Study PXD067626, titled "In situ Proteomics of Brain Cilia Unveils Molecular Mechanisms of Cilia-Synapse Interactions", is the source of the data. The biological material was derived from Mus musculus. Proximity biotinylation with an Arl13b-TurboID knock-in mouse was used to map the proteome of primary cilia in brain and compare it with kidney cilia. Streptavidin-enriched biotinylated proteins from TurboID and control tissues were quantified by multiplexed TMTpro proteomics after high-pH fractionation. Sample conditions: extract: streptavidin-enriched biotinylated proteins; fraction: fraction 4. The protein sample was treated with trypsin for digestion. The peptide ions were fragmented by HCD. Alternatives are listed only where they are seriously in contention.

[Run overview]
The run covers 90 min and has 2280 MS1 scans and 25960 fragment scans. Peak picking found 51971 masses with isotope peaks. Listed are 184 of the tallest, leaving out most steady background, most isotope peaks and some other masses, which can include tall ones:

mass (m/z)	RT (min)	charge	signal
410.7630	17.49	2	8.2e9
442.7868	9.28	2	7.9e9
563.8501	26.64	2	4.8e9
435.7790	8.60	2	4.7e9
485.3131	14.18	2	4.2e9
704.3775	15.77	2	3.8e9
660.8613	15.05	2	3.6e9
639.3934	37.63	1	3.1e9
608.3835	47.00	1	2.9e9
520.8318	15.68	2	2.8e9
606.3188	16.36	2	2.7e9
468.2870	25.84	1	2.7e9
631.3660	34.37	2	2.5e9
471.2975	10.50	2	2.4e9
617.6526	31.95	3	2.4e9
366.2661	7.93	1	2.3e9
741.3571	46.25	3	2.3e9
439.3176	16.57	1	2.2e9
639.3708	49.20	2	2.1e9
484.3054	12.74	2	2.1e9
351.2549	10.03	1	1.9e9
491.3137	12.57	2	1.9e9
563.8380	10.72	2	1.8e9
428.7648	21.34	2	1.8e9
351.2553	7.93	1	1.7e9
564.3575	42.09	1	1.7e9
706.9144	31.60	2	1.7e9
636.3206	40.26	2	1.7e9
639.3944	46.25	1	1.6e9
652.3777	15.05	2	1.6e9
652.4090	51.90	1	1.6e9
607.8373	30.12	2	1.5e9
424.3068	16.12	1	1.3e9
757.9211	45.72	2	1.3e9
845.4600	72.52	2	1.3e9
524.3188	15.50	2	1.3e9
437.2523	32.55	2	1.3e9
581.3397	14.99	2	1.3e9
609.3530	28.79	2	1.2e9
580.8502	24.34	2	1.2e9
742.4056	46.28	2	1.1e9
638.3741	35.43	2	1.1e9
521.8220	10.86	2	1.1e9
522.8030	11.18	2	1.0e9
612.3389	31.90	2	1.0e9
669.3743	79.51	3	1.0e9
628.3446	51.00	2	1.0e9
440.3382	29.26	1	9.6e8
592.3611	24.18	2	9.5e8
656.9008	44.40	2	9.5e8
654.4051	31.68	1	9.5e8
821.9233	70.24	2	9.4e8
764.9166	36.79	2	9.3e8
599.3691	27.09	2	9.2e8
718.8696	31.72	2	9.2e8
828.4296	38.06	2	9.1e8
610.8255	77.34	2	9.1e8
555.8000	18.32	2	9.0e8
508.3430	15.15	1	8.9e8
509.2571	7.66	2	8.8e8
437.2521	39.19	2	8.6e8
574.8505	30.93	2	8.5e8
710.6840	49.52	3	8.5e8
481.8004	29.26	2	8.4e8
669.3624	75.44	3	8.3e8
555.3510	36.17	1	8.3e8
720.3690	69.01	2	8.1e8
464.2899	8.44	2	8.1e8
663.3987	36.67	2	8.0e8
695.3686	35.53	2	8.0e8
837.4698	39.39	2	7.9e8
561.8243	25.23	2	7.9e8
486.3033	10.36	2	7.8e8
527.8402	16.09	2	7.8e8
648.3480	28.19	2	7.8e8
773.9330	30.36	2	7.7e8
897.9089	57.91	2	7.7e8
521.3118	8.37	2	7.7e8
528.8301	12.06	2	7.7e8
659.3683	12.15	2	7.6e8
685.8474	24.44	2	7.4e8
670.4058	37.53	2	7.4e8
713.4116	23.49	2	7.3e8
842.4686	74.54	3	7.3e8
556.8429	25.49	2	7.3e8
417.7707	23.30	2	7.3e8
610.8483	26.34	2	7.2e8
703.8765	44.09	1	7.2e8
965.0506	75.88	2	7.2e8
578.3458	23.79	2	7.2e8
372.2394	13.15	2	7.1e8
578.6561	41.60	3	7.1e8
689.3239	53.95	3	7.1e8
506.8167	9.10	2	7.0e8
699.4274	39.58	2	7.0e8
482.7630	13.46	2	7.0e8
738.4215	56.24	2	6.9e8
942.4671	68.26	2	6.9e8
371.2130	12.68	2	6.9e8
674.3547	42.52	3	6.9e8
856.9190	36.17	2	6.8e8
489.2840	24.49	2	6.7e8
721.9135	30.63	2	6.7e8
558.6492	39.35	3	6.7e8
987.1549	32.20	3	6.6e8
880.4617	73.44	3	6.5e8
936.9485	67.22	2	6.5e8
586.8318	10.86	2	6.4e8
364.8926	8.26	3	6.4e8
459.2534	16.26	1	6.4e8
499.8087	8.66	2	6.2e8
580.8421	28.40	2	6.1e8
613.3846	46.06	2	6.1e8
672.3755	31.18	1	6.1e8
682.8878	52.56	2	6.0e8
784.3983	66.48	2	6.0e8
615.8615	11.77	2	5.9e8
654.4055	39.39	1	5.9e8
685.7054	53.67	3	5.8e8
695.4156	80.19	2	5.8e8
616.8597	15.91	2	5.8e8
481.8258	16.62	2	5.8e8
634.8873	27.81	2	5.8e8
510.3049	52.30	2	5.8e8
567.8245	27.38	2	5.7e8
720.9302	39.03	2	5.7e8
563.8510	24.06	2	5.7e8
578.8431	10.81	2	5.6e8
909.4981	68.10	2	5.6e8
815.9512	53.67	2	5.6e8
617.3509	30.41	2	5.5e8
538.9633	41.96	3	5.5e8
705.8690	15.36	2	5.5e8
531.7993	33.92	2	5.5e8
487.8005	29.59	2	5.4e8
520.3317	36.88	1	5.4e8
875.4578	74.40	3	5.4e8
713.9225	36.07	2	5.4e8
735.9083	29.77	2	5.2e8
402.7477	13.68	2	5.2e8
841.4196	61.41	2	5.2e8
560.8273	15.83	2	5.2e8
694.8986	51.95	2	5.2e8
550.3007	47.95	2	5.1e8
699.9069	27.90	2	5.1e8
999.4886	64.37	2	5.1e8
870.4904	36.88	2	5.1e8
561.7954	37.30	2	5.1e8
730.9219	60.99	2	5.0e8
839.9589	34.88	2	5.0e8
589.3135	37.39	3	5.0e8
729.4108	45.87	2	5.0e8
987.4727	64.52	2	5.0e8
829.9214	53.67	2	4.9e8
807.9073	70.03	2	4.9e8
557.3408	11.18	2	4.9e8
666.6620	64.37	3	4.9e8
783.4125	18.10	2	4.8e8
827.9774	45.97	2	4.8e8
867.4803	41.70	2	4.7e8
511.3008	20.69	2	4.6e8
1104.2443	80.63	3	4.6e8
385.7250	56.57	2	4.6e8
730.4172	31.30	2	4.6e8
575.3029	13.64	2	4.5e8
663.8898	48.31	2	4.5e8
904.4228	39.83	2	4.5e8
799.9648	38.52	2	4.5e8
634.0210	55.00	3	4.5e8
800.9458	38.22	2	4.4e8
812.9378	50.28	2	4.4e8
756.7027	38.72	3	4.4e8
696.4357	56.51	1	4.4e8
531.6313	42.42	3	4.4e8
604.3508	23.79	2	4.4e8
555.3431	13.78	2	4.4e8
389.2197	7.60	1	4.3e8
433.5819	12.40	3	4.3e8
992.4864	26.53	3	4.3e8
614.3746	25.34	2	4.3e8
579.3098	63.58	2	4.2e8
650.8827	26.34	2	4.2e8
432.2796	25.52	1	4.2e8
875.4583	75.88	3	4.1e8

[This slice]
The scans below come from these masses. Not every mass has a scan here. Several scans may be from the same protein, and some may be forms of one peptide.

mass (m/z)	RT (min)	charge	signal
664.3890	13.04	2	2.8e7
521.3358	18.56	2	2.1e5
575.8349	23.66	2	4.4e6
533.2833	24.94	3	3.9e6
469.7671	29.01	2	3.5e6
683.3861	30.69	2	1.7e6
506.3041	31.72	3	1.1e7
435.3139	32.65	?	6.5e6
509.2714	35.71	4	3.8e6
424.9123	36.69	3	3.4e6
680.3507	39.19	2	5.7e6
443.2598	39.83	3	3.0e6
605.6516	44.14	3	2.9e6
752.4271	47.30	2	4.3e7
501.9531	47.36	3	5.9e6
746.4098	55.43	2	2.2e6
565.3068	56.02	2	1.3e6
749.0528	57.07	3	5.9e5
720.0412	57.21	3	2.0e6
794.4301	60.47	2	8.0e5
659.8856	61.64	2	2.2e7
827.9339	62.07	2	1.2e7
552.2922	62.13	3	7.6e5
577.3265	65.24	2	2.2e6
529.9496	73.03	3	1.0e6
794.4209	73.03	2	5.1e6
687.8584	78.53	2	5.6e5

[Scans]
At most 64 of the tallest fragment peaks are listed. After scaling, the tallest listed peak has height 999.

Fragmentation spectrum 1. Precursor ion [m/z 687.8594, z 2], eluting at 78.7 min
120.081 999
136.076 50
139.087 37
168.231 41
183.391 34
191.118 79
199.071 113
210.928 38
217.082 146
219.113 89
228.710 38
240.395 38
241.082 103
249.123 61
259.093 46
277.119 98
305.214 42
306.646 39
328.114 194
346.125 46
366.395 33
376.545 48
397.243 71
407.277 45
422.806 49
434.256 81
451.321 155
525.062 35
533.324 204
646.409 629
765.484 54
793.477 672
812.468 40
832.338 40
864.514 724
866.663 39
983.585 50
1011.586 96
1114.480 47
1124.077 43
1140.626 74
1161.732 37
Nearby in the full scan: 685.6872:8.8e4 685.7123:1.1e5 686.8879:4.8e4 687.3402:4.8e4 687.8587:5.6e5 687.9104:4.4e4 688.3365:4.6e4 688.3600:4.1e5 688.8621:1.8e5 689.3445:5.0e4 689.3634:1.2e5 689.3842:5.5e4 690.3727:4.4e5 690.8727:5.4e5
Candidate: [TMTpro]-EVLFAFEES [near certain]
From: Glucose 1,6-bisphosphate synthase (Pgm2l1, Q8CAA7)
Annotated peaks:
120.081,immonium F
191.118,internal FA-CO
217.082,y2-H2O
219.113,internal FA
241.082,internal EE-H2O
249.123,internal FE-CO
259.093,internal EE
277.119,internal FE
305.214,cleaved tag
346.125,y3-H2O
434.256,b1
533.324,b2
646.409,b3
765.484,a4
793.477,b4
864.514,b5
983.585,a6
1011.586,b6
1140.626,b7

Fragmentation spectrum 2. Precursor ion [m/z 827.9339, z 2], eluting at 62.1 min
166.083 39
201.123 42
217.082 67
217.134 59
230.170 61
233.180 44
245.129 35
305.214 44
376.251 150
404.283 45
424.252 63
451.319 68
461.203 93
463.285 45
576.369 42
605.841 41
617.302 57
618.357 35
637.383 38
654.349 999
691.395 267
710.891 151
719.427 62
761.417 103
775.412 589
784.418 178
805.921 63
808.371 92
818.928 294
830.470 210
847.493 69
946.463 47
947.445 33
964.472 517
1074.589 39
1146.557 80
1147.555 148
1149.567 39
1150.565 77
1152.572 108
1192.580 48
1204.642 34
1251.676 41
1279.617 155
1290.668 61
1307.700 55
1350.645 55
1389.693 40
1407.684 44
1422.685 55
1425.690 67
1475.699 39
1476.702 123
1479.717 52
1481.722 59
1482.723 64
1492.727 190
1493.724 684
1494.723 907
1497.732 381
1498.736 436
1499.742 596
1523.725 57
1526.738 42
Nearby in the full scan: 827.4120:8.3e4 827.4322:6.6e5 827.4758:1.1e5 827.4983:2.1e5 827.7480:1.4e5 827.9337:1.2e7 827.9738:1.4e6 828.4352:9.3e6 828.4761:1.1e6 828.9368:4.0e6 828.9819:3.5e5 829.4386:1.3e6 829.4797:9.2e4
Candidate: [TMTpro]-ASLDRPFTDLES [near certain]
From: Dolichyl-diphosphooligosaccharide--protein glycosyltransferase subunit 2 (Rpn2, Q9DBG6)
Annotated peaks:
201.123,internal SL
217.082,y2-H2O
217.134,internal PF-CO
245.129,internal PF
305.214,cleaved tag
376.251,b1
461.203,internal PFTD
463.285,b2
576.369,b3
654.349,b9++
691.395,b4
710.891,b10++
775.412,b11++
808.371,y7
818.928,p-H2O++
830.470,b5-NH3
847.493,b5
946.463,y8-H2O
947.445,y8-NH3
964.472,y8
1074.589,b7-NH3
1192.580,y10
1279.617,y11
1290.668,b9-NH3
1307.700,b9

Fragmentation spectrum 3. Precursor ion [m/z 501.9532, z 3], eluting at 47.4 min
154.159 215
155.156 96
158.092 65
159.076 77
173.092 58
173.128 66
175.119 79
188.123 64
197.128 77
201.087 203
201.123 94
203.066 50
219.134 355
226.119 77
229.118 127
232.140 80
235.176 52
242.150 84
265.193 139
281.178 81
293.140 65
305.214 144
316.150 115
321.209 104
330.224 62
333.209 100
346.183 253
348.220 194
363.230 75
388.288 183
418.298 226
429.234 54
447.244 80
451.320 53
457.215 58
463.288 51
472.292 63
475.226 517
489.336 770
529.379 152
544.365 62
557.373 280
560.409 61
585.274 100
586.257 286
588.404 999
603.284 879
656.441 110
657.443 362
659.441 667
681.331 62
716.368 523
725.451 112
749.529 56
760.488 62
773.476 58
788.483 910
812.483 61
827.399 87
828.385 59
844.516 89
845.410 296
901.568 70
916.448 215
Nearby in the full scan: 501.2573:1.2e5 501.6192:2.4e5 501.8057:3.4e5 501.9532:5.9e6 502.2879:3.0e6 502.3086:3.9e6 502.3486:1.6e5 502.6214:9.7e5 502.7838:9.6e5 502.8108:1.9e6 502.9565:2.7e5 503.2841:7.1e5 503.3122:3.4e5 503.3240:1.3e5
Candidate: [TMTpro]-LAVAELQENGR [near certain]
From: Glucose 1,6-bisphosphate synthase (Pgm2l1, Q8CAA7)
Annotated peaks:
158.092,y1-NH3
173.092,internal AE-CO
175.119,y1
201.087,internal AE
232.140,y2
242.150,internal LQ
293.140,y5-H2O++
305.214,cleaved tag
346.183,y3
418.298,b1
457.215,y4-H2O
475.226,y4
489.336,b2
560.409,a3
585.274,y5-H2O
586.257,y5-NH3
588.404,b3
603.284,y5
659.441,b4
716.368,y6
760.488,a5
788.483,b5
827.399,y7-H2O
828.385,y7-NH3
845.410,y7
901.568,b6
916.448,y8

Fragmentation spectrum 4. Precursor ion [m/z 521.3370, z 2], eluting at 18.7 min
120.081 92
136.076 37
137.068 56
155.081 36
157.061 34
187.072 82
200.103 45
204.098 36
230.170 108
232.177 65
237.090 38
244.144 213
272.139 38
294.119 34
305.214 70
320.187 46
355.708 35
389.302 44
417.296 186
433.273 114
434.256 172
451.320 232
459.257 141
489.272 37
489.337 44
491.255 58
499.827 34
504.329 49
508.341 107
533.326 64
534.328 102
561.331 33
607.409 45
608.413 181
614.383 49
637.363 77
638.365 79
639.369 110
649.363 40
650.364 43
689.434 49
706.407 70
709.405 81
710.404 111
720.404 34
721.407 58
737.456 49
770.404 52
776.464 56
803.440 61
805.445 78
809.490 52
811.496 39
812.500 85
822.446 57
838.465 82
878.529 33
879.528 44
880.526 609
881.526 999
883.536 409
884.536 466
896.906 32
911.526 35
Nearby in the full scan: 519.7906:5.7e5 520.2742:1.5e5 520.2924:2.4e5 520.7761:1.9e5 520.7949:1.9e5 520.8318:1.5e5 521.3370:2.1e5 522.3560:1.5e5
Candidate: no peptide assigned

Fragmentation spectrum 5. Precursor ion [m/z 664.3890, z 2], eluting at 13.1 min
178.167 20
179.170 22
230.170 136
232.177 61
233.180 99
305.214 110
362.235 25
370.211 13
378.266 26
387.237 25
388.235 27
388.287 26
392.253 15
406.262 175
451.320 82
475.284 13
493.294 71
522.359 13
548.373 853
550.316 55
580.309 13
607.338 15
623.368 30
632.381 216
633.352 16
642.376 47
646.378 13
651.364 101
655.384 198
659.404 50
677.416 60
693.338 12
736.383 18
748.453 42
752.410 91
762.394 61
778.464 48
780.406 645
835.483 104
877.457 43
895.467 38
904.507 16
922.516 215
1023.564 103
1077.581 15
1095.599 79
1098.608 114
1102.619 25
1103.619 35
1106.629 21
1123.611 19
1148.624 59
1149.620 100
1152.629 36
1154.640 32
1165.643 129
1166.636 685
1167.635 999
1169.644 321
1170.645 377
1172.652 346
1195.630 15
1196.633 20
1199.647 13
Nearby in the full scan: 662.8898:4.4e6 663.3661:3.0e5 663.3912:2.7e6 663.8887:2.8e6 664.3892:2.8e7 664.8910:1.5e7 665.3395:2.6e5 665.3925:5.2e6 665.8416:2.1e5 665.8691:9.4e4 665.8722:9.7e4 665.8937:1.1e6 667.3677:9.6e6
Candidate: [TMTpro]-TSGTEPK[TMTpro] [near certain]
From: Glucose 1,6-bisphosphate synthase (Pgm2l1, Q8CAA7) (or a close relative)
Annotated peaks:
305.214,cleaved tag
378.266,a1
406.262,b1
451.320,y1
475.284,b2-H2O
493.294,b2
548.373,y2
550.316,b3
623.368,a4
633.352,b4-H2O
651.364,b4
655.384,p-H2O++
659.404,y3-H2O
677.416,y3
752.410,a5
762.394,b5-H2O
778.464,y4
780.406,b5
835.483,y5
877.457,b6
904.507,y6-H2O
922.516,y6

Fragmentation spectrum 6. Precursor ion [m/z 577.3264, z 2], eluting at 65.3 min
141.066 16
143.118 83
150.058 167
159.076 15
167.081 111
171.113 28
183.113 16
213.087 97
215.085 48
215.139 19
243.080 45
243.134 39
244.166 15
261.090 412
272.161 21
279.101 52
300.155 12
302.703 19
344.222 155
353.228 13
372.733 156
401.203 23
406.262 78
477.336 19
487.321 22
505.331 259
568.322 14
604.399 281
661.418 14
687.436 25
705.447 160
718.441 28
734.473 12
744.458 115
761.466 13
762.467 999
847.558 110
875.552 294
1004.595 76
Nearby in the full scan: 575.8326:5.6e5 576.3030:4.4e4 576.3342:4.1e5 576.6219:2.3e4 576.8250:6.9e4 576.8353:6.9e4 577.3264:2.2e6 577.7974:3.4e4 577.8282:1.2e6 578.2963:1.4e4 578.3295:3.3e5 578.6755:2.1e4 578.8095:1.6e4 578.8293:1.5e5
Candidate: [TMTpro]-TVVTGIEM [near certain]
From: Elongation factor Tu, mitochondrial (Tufm, Q8BFR5)
Annotated peaks:
141.066,internal TG-H2O
143.118,internal GI-CO
150.058,y1
159.076,internal TG
171.113,internal GI
215.139,internal IE-CO
243.134,internal IE
261.090,y2-H2O
272.161,internal TGI
279.101,y2
300.155,internal GIE
401.203,internal TGIE
406.262,b1
477.336,a2
487.321,b2-H2O
505.331,b2
568.322,p-H2O++
604.399,b3
687.436,b4-H2O
705.447,b4
734.473,a5
744.458,b5-H2O
762.467,b5
847.558,a6
875.552,b6
1004.595,b7

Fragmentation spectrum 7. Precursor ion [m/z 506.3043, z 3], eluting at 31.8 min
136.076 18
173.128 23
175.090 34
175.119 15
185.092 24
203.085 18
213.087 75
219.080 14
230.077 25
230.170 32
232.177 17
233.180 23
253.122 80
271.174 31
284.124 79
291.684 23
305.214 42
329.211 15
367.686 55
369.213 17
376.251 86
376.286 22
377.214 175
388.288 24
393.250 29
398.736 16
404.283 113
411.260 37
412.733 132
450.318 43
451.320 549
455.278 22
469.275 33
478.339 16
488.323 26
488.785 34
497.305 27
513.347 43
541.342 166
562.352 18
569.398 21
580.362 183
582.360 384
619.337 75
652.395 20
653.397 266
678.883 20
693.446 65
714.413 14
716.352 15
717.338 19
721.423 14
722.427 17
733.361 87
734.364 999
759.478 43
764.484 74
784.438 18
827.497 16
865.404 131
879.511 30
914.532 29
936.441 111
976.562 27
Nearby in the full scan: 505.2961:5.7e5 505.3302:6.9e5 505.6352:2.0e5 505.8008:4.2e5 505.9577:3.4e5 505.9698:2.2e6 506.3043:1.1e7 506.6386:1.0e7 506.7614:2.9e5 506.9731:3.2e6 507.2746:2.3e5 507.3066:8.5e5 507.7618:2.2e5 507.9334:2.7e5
Candidate: [TMTpro]-VHAPDLEK[TMTpro] [very likely]
From: Tip-associated protein (Nxf3, Q4ZGD9)
Annotated peaks:
271.174,b2++
284.124,internal APD
305.214,cleaved tag
376.286,a1
404.283,b1
412.733,b5++
451.320,y1
469.275,b6++
488.785,y6++
513.347,a2
541.342,b2
562.352,y2-H2O
580.362,y2
693.446,y3
976.562,y6

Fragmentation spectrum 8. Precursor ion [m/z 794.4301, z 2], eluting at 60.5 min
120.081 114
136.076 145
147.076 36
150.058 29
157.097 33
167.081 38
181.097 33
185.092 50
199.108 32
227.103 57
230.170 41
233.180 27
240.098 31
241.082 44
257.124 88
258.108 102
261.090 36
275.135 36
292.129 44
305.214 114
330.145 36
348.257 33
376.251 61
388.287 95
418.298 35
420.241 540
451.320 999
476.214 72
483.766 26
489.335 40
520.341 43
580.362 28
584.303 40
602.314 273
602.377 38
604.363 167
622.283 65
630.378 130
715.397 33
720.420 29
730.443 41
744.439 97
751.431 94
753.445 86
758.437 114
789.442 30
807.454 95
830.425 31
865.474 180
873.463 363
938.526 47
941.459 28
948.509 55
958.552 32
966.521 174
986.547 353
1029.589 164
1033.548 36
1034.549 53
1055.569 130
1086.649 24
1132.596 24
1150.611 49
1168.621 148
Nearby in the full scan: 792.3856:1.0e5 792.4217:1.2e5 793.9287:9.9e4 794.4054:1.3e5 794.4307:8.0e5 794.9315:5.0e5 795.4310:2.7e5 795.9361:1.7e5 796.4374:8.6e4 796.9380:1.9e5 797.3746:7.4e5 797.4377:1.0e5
Candidate: [TMTpro]-DPLQDIC[Trioxidation]K[TMTpro] [very likely]
From: Glucose 1,6-bisphosphate synthase (Pgm2l1, Q8CAA7)
Annotated peaks:
305.214,cleaved tag
420.241,b1
451.320,y1
584.303,y2-H2O
602.314,y2
630.378,b3
715.397,y3
730.443,a4
758.437,b4
830.425,y4
873.463,b5
941.459,y5-NH3
958.552,a6
986.547,b6
1150.611,y7-H2O
1168.621,y7

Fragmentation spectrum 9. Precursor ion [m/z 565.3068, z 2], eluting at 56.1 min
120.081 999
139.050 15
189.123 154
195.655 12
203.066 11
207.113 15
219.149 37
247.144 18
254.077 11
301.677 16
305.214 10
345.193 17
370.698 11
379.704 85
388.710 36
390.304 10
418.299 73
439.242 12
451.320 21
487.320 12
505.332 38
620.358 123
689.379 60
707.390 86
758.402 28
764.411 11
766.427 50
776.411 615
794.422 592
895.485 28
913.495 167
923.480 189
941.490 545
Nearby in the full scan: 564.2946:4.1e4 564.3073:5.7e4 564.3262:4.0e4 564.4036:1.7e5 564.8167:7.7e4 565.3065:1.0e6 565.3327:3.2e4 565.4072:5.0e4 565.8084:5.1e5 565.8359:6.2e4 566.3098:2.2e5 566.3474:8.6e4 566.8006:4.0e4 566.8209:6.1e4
Candidate: [TMTpro]-LSDSSFVA [near certain]
From: Synapsin-3 (Syn3, Q8JZP2)
Annotated peaks:
120.081,immonium F
189.123,y2
203.066,internal SD
219.149,internal FV-CO
247.144,internal FV
305.214,cleaved tag
390.304,a1
418.299,b1
487.320,b2-H2O
505.332,b2
620.358,b3
689.379,b4-H2O
707.390,b4
766.427,a5
776.411,b5-H2O
794.422,b5
913.495,a6
923.480,b6-H2O
941.490,b6

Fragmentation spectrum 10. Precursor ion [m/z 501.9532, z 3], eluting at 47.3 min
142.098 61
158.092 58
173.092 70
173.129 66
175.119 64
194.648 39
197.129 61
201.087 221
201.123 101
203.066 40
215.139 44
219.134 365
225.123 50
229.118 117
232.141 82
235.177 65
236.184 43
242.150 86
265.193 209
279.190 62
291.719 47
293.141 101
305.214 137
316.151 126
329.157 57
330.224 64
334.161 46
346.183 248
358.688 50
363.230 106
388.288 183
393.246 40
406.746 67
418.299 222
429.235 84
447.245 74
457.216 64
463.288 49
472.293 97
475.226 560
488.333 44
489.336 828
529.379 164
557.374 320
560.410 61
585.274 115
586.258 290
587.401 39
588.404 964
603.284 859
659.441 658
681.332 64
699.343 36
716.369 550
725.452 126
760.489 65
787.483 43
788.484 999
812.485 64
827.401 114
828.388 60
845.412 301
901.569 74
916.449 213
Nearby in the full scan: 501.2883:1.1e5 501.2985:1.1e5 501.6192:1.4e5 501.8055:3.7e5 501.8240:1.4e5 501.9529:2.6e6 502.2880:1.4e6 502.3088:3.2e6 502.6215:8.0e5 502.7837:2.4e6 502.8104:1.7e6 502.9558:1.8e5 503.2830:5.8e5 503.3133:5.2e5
The same precursor as scan 3 and at about the same time. Shared peaks include scan 3's y1, y2, y3, y4, y5, y6, y7 and y8.
Candidate: [TMTpro]-LAVAELQENGR [near certain]
From: Glucose 1,6-bisphosphate synthase (Pgm2l1, Q8CAA7)
Annotated peaks:
158.092,y1-NH3
173.092,internal AE-CO
175.119,y1
201.087,internal AE
232.141,y2
242.150,internal LQ
293.141,y5-H2O++
305.214,cleaved tag
329.157,y3-NH3
346.183,y3
358.688,y6++
418.299,b1
457.216,y4-H2O
475.226,y4
489.336,b2
560.410,a3
585.274,y5-H2O
586.258,y5-NH3
588.404,b3
603.284,y5
659.441,b4
699.343,y6-NH3
716.369,y6
760.489,a5
788.484,b5
827.401,y7-H2O
828.388,y7-NH3
845.412,y7
901.569,b6
916.449,y8

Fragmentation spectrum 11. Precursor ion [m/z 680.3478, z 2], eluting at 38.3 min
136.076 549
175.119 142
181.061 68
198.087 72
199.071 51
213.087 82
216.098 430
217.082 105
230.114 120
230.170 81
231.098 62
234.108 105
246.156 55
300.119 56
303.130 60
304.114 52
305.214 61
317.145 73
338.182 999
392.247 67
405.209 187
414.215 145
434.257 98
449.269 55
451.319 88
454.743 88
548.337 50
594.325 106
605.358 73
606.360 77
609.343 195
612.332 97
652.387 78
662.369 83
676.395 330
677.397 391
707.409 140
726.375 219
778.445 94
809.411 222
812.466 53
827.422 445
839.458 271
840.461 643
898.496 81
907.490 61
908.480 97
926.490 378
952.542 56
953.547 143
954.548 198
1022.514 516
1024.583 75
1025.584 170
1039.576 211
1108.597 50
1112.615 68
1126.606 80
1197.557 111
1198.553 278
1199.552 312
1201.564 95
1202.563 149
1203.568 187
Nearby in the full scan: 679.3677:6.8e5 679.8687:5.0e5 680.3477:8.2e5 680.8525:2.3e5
Candidate: [TMTpro]-SMALAEDYR [near certain]
From: Synapsin-3 (Syn3, Q8JZP2)
Annotated peaks:
136.076,immonium Y
175.119,y1
305.214,cleaved tag
338.182,y2
392.247,b1
594.325,b3
707.409,b4
778.445,b5
907.490,b6
1022.514,b7

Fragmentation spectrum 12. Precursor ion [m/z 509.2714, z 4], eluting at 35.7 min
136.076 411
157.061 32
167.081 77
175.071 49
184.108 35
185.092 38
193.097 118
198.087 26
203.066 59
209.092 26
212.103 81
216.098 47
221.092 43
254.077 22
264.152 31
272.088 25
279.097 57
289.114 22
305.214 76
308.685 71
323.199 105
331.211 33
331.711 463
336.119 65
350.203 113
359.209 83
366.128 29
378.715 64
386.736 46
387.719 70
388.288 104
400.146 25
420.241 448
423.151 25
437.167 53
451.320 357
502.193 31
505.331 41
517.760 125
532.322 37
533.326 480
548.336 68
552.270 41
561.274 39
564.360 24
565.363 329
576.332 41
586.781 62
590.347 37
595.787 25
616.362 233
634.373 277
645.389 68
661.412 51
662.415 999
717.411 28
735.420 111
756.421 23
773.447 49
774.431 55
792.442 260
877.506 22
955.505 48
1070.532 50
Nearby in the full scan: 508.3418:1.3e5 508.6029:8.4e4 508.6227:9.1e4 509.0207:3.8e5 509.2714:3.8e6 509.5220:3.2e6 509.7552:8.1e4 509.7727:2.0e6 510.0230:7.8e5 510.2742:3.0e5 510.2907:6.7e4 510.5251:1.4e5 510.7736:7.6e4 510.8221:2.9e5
Candidate: [TMTpro]-DITTGYDSSQPNK[TMTpro] [near certain]
From: Glucose 1,6-bisphosphate synthase (Pgm2l1, Q8CAA7)
Annotated peaks:
136.076,immonium Y
157.061,internal SS-H2O
175.071,internal SS
184.108,internal PN-CO
193.097,internal GY-CO
198.087,internal SQ-H2O
203.066,internal DS
212.103,internal PN
216.098,internal SQ
221.092,internal GY
279.097,internal YD
305.214,cleaved tag
323.199,y3-NH3++
331.711,y3++
336.119,internal GYD
366.128,internal YDS
420.241,b1
423.151,internal GYDS
437.167,internal TGYD
451.320,y1
505.331,a2
533.326,b2
548.336,y2-NH3
565.363,y2
616.362,b3-H2O
634.373,b3
645.389,y3-NH3
662.415,y3
717.411,b4-H2O
735.420,b4
773.447,y4-NH3
774.431,b5-H2O
792.442,b5
877.506,y5
955.505,b6
1070.532,b7

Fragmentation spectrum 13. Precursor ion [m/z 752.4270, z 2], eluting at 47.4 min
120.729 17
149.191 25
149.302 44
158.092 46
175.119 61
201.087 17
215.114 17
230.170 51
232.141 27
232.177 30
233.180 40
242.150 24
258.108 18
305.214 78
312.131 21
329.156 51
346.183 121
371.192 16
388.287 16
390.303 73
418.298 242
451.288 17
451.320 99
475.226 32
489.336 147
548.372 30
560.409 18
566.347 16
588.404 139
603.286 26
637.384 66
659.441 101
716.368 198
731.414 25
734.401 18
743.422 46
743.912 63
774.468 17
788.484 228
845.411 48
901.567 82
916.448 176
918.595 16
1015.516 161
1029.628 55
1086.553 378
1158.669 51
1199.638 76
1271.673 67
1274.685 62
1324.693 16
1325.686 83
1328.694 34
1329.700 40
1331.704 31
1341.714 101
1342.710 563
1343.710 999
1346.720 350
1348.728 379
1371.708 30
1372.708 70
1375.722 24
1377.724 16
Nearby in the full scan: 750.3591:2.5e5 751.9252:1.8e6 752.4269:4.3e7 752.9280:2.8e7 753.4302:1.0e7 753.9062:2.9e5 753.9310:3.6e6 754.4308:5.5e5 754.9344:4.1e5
Same neutral mass as scan 3, in a different charge state and at about the same time. The peaks in common include that scan's y1, y2, y3, y4, y5, y6, y7 and y8.
Candidate: [TMTpro]-LAVAELQENGR [near certain]
From: Glucose 1,6-bisphosphate synthase (Pgm2l1, Q8CAA7)
Annotated peaks:
158.092,y1-NH3
175.119,y1
201.087,internal AE
215.114,y2-NH3
232.141,y2
242.150,internal LQ
258.108,internal QE
305.214,cleaved tag
329.156,y3-NH3
346.183,y3
371.192,internal ELQ
390.303,a1
418.298,b1
475.226,y4
489.336,b2
560.409,a3
588.404,b3
603.286,y5
659.441,b4
716.368,y6
743.422,p-H2O++
743.912,p-NH3++
788.484,b5
845.411,y7
901.567,b6
916.448,y8
1015.516,y9
1029.628,b7
1086.553,y10
1158.669,b8

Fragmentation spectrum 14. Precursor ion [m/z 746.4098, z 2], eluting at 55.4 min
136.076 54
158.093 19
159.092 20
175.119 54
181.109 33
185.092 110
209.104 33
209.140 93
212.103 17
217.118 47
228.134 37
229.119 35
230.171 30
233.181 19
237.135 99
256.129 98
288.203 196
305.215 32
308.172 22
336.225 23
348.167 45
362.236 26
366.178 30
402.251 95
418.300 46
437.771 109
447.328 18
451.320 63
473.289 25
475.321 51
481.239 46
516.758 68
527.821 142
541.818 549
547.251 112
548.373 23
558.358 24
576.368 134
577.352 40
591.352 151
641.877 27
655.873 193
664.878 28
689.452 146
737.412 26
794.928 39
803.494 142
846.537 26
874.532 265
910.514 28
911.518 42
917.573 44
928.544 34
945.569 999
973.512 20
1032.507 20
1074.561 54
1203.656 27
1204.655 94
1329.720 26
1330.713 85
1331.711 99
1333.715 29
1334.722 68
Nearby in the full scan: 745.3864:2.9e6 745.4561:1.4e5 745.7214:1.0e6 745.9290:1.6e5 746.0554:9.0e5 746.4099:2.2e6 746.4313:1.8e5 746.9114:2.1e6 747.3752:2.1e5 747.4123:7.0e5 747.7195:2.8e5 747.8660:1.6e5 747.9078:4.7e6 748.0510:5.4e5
Candidate: [TMTpro]-GITINAAHVEY [near certain]
From: Elongation factor Tu, mitochondrial (Tufm, Q8BFR5)
Annotated peaks:
136.076,immonium Y
181.109,internal AH-CO
209.104,internal AH
209.140,internal HV-CO
228.134,internal IN
229.119,internal VE
237.135,internal HV
305.215,cleaved tag
308.172,internal AHV
348.167,internal HVE-H2O
362.236,b1
366.178,internal HVE
447.328,a2
475.321,b2
541.818,b8++
547.251,y4
548.373,a3
558.358,b3-H2O
576.368,b3
591.352,b9++
655.873,b10++
689.452,b4
737.412,p-H2O++
803.494,b5
846.537,a6
874.532,b6
917.573,a7
928.544,b7-NH3
945.569,b7

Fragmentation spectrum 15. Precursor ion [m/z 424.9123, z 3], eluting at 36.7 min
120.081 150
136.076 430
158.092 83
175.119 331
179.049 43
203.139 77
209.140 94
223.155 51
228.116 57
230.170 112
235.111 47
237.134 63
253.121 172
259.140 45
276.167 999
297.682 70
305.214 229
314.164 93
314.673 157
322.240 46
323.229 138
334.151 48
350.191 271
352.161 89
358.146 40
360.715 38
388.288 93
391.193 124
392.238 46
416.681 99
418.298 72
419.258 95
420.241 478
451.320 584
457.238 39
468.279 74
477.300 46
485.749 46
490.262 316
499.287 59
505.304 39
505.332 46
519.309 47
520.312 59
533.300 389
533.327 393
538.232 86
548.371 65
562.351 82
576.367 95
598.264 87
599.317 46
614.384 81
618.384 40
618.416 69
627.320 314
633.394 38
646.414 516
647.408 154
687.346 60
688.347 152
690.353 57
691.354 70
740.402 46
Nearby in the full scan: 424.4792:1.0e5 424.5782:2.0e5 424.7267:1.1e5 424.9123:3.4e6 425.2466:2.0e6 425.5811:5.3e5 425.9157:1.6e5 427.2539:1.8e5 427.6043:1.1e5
Candidate: [TMTpro]-DLLHVDTR [near certain]
From: SLIT and NTRK-like protein 4 (Slitrk4, Q810B8)
Annotated peaks:
158.092,y1-NH3
175.119,y1
209.140,internal HV-CO
237.134,internal HV
259.140,y2-NH3
276.167,y2
305.214,cleaved tag
314.164,y5++
352.161,internal HVD
391.193,y3
392.238,b4++
420.241,b1
490.262,y4
499.287,b6++
505.332,a2
533.327,b2
618.416,a3
627.320,y5
646.414,b3
740.402,y6

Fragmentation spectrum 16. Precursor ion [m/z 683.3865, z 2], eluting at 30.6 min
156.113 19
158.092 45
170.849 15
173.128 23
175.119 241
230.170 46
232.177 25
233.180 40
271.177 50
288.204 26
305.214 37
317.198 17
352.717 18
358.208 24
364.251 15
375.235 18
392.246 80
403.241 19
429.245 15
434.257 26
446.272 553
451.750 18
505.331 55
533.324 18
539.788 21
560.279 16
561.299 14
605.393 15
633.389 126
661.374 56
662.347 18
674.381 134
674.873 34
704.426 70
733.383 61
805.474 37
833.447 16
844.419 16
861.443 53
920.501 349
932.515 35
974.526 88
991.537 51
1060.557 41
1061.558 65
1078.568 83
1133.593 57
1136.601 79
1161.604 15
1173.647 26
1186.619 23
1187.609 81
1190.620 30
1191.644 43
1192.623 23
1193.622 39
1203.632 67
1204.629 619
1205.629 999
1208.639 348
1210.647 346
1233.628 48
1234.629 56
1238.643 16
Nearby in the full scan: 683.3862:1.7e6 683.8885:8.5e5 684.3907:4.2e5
Candidate: [TMTpro]-SLQATDASLR [near certain]
From: Tetratricopeptide repeat protein 7B (Ttc7b, E9Q6P5)
Annotated peaks:
158.092,y1-NH3
175.119,y1
271.177,y2-NH3
288.204,y2
305.214,cleaved tag
358.208,y3-NH3
364.251,a1
375.235,y3
392.246,b1
429.245,y4-NH3
446.272,y4
505.331,b2
561.299,y5
605.393,a3
633.389,b3
662.347,y6
674.381,p-H2O++
674.873,p-NH3++
704.426,b4
733.383,y7
805.474,b5
844.419,y8-NH3
861.443,y8
920.501,b6
974.526,y9
991.537,b7
1060.557,b8-H2O
1078.568,b8
1173.647,b9-H2O
1191.644,b9

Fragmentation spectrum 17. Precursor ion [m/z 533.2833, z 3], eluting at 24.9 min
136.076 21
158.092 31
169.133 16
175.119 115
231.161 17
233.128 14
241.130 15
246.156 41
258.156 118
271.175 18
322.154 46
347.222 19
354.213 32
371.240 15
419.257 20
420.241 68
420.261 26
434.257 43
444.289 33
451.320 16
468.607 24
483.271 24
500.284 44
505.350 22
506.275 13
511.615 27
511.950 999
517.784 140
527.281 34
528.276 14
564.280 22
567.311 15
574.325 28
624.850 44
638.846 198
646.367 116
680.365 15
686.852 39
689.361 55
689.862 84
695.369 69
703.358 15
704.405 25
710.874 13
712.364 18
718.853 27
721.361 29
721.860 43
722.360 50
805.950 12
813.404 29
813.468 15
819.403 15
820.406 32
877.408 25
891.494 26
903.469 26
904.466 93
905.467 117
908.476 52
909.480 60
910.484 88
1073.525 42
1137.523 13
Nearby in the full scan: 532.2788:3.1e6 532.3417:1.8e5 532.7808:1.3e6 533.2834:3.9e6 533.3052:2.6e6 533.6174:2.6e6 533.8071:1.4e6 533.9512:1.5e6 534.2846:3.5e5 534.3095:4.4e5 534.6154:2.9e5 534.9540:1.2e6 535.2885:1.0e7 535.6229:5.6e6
Candidate: [TMTpro]-RPYPTDLEM[Oxidation]R [near certain]
From: Mediator of RNA polymerase II transcription subunit 4 (Med4, Q9CQA5)
Annotated peaks:
136.076,immonium Y
158.092,y1-NH3
175.119,y1
231.161,b1++
258.156,y2-CH4SO
271.175,b2-NH3++
322.154,y2
500.284,y4-CH4SO
511.950,p-CH4SO+++
517.784,b6++
527.281,p-H2O+++
564.280,y4
574.325,b7++
638.846,b8++
703.358,b9-H2O++
704.405,b3-NH3
712.364,b9++
813.404,y7-CH4SO
877.408,y7
1073.525,y9-CH4SO
1137.523,y9

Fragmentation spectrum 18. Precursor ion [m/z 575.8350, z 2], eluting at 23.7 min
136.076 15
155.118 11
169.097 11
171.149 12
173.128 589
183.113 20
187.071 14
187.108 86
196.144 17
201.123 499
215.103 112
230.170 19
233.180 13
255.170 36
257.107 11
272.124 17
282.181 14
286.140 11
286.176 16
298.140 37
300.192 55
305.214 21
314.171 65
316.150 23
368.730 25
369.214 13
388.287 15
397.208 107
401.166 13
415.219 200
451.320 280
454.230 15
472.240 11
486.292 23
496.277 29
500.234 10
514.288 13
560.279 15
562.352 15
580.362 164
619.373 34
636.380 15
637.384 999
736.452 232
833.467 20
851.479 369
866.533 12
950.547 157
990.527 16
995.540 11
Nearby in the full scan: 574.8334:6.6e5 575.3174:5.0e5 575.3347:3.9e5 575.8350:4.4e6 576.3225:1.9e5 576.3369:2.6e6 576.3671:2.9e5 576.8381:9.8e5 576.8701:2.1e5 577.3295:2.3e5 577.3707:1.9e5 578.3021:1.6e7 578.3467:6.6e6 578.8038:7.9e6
Candidate: TVVDVGEK[TMTpro] [near certain]
From: Tetratricopeptide repeat protein 7B (Ttc7b, E9Q6P5)
Annotated peaks:
173.128,a2
183.113,b2-H2O
187.071,internal GE
187.108,internal VD-CO
201.123,b2
215.103,internal VD
272.124,internal DVG
282.181,b3-H2O
286.140,internal VGE
300.192,b3
305.214,cleaved tag
314.171,internal VVD
368.730,y4++
397.208,b4-H2O
401.166,internal DVGE
415.219,b4
451.320,y1
486.292,a5
496.277,b5-H2O
514.288,b5
562.352,y2-H2O
580.362,y2
619.373,y3-H2O
637.384,y3
736.452,y4
833.467,y5-H2O
851.479,y5
950.547,y6

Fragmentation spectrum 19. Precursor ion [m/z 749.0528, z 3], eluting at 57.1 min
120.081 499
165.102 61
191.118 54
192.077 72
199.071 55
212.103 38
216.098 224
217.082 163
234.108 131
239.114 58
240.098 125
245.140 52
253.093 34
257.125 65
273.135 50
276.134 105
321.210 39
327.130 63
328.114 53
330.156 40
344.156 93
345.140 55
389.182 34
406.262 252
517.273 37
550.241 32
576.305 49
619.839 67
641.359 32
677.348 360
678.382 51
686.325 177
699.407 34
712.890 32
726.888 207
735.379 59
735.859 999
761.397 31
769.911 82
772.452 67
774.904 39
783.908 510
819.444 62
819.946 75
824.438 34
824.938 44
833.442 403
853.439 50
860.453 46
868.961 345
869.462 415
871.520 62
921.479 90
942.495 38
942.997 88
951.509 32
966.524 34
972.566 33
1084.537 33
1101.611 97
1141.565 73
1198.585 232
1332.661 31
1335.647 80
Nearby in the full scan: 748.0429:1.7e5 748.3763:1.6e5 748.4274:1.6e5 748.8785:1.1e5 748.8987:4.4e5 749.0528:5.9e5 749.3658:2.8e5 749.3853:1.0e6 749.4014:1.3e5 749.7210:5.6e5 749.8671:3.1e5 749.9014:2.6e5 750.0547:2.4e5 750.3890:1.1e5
Candidate: [TMTpro]-TPPTAVTEHDVNVAFQQS [near certain]
From: Gamma-tubulin complex component 4 (Tubgcp4, Q9D4F8)
Annotated peaks:
120.081,immonium F
216.098,y2-H2O
217.082,y2-NH3
234.108,y2
253.093,internal HD
257.125,internal QQ
276.134,internal FQ
344.156,y3-H2O
345.140,y3-NH3
406.262,b1
619.839,b9++
677.348,b10++
726.888,b11++
772.452,b5
774.904,b12-H2O++
783.908,b12++
824.438,b13-H2O++
824.938,b13-H2O++ M+1
833.442,b13++
860.453,b14-NH3++
868.961,b14++
869.462,b14++ M+1
871.520,b6
942.495,b15++
972.566,b7
1101.611,b8

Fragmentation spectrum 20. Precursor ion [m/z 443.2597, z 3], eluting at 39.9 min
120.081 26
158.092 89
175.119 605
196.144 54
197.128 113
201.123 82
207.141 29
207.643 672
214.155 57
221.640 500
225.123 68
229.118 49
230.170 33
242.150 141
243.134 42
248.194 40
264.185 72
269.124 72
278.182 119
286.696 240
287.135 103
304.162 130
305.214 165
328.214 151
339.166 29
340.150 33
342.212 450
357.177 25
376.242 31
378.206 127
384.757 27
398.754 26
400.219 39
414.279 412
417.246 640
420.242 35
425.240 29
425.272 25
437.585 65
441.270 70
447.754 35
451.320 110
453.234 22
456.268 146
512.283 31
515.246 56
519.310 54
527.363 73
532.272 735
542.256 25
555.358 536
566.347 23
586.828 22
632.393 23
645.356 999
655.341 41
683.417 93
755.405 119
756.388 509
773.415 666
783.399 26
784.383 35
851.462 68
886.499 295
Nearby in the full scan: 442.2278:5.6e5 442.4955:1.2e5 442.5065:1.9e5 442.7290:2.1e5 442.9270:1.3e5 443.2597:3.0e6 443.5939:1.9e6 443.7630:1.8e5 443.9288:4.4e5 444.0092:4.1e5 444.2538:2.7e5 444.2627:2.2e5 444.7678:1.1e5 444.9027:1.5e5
Candidate: [TMTpro]-HLQIDIER [near certain]
From: Protein diaphanous homolog 1 (Diaph1, O08808)
Annotated peaks:
158.092,y1-NH3
175.119,y1
201.123,internal ID-CO
214.155,internal LQ-CO
221.640,b1++
225.123,internal IE-H2O
229.118,internal ID
242.150,internal LQ
243.134,internal IE
278.182,b2++
287.135,y2-NH3
304.162,y2
305.214,cleaved tag
342.212,b3++
357.177,internal QID
378.206,y6-H2O++
398.754,b4++
400.219,y3-NH3
414.279,a1
417.246,y3
437.585,p-NH3+++
447.754,b5-NH3++
456.268,b5++
515.246,y4-NH3
527.363,a2
532.272,y4
555.358,b2
645.356,y5
683.417,b3
755.405,y6-H2O
756.388,y6-NH3
773.415,y6
886.499,y7

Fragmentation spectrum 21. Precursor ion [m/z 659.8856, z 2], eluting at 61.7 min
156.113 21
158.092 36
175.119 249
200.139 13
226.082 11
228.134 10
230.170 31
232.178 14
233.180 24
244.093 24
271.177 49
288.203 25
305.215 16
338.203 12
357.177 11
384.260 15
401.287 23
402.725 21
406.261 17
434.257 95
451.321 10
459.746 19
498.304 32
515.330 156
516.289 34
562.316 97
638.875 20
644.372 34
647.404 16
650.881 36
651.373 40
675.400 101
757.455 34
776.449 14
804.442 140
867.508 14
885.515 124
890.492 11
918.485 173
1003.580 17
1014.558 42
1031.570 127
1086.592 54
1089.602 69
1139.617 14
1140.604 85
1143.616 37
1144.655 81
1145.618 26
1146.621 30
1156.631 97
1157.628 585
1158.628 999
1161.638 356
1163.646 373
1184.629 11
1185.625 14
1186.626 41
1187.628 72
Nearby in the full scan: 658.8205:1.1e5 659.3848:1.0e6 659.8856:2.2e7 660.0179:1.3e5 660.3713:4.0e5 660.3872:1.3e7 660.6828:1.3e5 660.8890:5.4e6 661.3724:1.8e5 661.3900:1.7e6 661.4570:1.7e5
Candidate: [TMTpro]-EQIENLLR [near certain]
From: Glucose 1,6-bisphosphate synthase (Pgm2l1, Q8CAA7) (or a close relative)
Annotated peaks:
158.092,y1-NH3
175.119,y1
271.177,y2-NH3
288.203,y2
305.215,cleaved tag
357.177,internal IEN
384.260,y3-NH3
401.287,y3
406.261,a1
434.257,b1
498.304,y4-NH3
515.330,y4
562.316,b2
644.372,y5
647.404,a3
650.881,p-H2O++
651.373,p-NH3++
675.400,b3
757.455,y6
776.449,a4
804.442,b4
867.508,y7-H2O
885.515,y7
890.492,a5
918.485,b5
1003.580,a6
1031.570,b6
1144.655,b7

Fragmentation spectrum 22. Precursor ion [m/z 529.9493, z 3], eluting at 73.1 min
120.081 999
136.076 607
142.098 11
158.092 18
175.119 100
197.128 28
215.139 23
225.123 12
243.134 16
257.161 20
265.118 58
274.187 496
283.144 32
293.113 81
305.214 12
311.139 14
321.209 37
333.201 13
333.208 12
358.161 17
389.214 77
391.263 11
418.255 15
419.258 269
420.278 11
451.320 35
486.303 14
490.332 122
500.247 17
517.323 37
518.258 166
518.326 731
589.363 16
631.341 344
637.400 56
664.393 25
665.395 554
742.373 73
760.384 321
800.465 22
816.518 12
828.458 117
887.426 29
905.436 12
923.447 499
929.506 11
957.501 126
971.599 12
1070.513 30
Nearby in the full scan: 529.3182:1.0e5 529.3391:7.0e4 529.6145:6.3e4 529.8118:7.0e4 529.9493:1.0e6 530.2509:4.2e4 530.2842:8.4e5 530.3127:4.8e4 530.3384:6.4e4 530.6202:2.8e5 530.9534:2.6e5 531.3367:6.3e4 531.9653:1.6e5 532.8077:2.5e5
Candidate: [TMTpro]-NVFYELEDVR [near certain]
From: SRC kinase signaling inhibitor 1 (Srcin1, Q9QWI6)
Annotated peaks:
120.081,immonium F
136.076,immonium Y
158.092,y1-NH3
175.119,y1
215.139,internal EL-CO
225.123,internal EL-H2O
243.134,internal EL
257.161,y2-NH3
265.118,internal YE-CO
274.187,y2
283.144,internal FY-CO
293.113,internal YE
305.214,cleaved tag
311.139,internal FY
358.161,internal LED
389.214,y3
391.263,a1
419.258,b1
490.332,a2
500.247,y4-H2O
518.258,y4
518.326,b2
631.341,y5
637.400,a3
665.395,b3
742.373,y6-H2O
760.384,y6
800.465,a4
828.458,b4
905.436,y7-H2O
923.447,y7
929.506,a5
957.501,b5
1070.513,y8

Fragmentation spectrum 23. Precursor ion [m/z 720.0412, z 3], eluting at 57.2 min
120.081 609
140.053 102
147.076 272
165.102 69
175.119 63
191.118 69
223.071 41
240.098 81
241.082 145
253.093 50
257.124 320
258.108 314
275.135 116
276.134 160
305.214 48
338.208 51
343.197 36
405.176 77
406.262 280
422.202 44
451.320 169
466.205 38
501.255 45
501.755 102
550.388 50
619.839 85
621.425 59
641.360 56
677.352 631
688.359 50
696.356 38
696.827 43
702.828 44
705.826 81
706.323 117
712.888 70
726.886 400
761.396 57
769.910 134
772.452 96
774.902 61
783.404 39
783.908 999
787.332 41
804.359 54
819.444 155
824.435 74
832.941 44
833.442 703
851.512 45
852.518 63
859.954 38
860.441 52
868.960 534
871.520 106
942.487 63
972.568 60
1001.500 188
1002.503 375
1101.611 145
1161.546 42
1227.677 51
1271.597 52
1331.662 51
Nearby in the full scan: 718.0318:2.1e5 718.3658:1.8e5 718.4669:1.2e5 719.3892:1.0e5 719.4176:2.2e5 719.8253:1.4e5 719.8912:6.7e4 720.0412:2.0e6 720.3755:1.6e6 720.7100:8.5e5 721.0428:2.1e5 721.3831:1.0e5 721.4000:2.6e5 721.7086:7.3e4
Compared with scan 19, the neutral mass is about 87.03 Da lighter. The peaks in common include that scan's b8, b9++, b10++, b11++, b12++, b13++, b14++ and b15++. Shifted by that mass: scan 19's y2 to 147.076 (y1 here).
Candidate: [TMTpro]-TPPTAVTEHDVNVAFQQ [near certain]
From: Gamma-tubulin complex component 4 (Tubgcp4, Q9D4F8)
Annotated peaks:
120.081,immonium F
147.076,y1
253.093,internal HD
257.124,y2-H2O
258.108,y2-NH3
275.135,y2
276.134,internal FQ
305.214,cleaved tag
405.176,y3-NH3
406.262,b1
422.202,y3
466.205,internal HDVN
619.839,b9++
677.352,b10++
726.886,b11++
772.452,b5
774.902,b12-H2O++
783.908,b12++
824.435,b13-H2O++
833.442,b13++
859.954,b14-H2O++
860.441,b14-NH3++
868.960,b14++
871.520,b6
942.487,b15++
972.568,b7
1101.611,b8

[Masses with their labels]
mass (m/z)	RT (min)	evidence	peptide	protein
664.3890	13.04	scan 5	[TMTpro]-TSGTEPK[TMTpro]	Pgm2l1 (or a close relative)
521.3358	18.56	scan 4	unassigned	-
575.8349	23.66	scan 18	TVVDVGEK[TMTpro]	Ttc7b
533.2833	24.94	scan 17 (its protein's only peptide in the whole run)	[TMTpro]-RPYPTDLEM[Oxidation]R	Med4 (rests on one peptide)
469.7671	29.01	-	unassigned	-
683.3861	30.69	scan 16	[TMTpro]-SLQATDASLR	Ttc7b
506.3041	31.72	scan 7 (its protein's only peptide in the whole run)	[TMTpro]-VHAPDLEK[TMTpro]	Nxf3 (rests on one peptide)
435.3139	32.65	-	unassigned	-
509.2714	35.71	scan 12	[TMTpro]-DITTGYDSSQPNK[TMTpro]	Pgm2l1
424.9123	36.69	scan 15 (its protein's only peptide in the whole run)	[TMTpro]-DLLHVDTR	Slitrk4 (rests on one peptide)
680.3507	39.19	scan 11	[TMTpro]-SMALAEDYR	Syn3
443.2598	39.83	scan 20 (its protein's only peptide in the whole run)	[TMTpro]-HLQIDIER	Diaph1 (rests on one peptide)
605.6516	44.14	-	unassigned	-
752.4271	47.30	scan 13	[TMTpro]-LAVAELQENGR	Pgm2l1
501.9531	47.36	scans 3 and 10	[TMTpro]-LAVAELQENGR	Pgm2l1
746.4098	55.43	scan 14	[TMTpro]-GITINAAHVEY	Tufm
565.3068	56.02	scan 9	[TMTpro]-LSDSSFVA	Syn3
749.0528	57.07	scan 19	[TMTpro]-TPPTAVTEHDVNVAFQQS	Tubgcp4
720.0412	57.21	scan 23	[TMTpro]-TPPTAVTEHDVNVAFQQ	Tubgcp4
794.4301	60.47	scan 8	[TMTpro]-DPLQDIC[Trioxidation]K[TMTpro]	Pgm2l1
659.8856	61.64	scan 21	[TMTpro]-EQIENLLR	Pgm2l1 (or a close relative)
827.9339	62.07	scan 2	[TMTpro]-ASLDRPFTDLES	Rpn2
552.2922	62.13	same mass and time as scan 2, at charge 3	[TMTpro]-ASLDRPFTDLES	Rpn2
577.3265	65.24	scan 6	[TMTpro]-TVVTGIEM	Tufm
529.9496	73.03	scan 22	[TMTpro]-NVFYELEDVR	Srcin1
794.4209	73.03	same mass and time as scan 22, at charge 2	[TMTpro]-NVFYELEDVR	Srcin1
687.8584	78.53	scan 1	[TMTpro]-EVLFAFEES	Pgm2l1

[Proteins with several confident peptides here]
- Scans 1, 3, 5, 8, 10, 12, 13 and 21: 6 peptides of Glucose 1,6-bisphosphate synthase (Pgm2l1, Q8CAA7). These scans cover residues 43-50, 230-237, 338-348, 427-435, 529-541 and 568-574 of its 621 residues. 2 of the peptides could also come from a close relative.
- Scans 6 and 14: 2 peptides of Elongation factor Tu, mitochondrial (Tufm, Q8BFR5). These scans cover residues 105-115 and 301-308 of its 452 residues.
- Scans 9 and 11: 2 peptides of Synapsin-3 (Syn3, Q8JZP2). These scans cover residues 8-15 and 169-177 of its 579 residues.
- Scans 16 and 18: 2 peptides of Tetratricopeptide repeat protein 7B (Ttc7b, E9Q6P5). These scans cover residues 457-464 and 481-490 of its 843 residues.
- Scans 19 and 23: 2 peptides of Gamma-tubulin complex component 4 (Tubgcp4, Q9D4F8). These scans cover residues 382-399 of its 667 residues.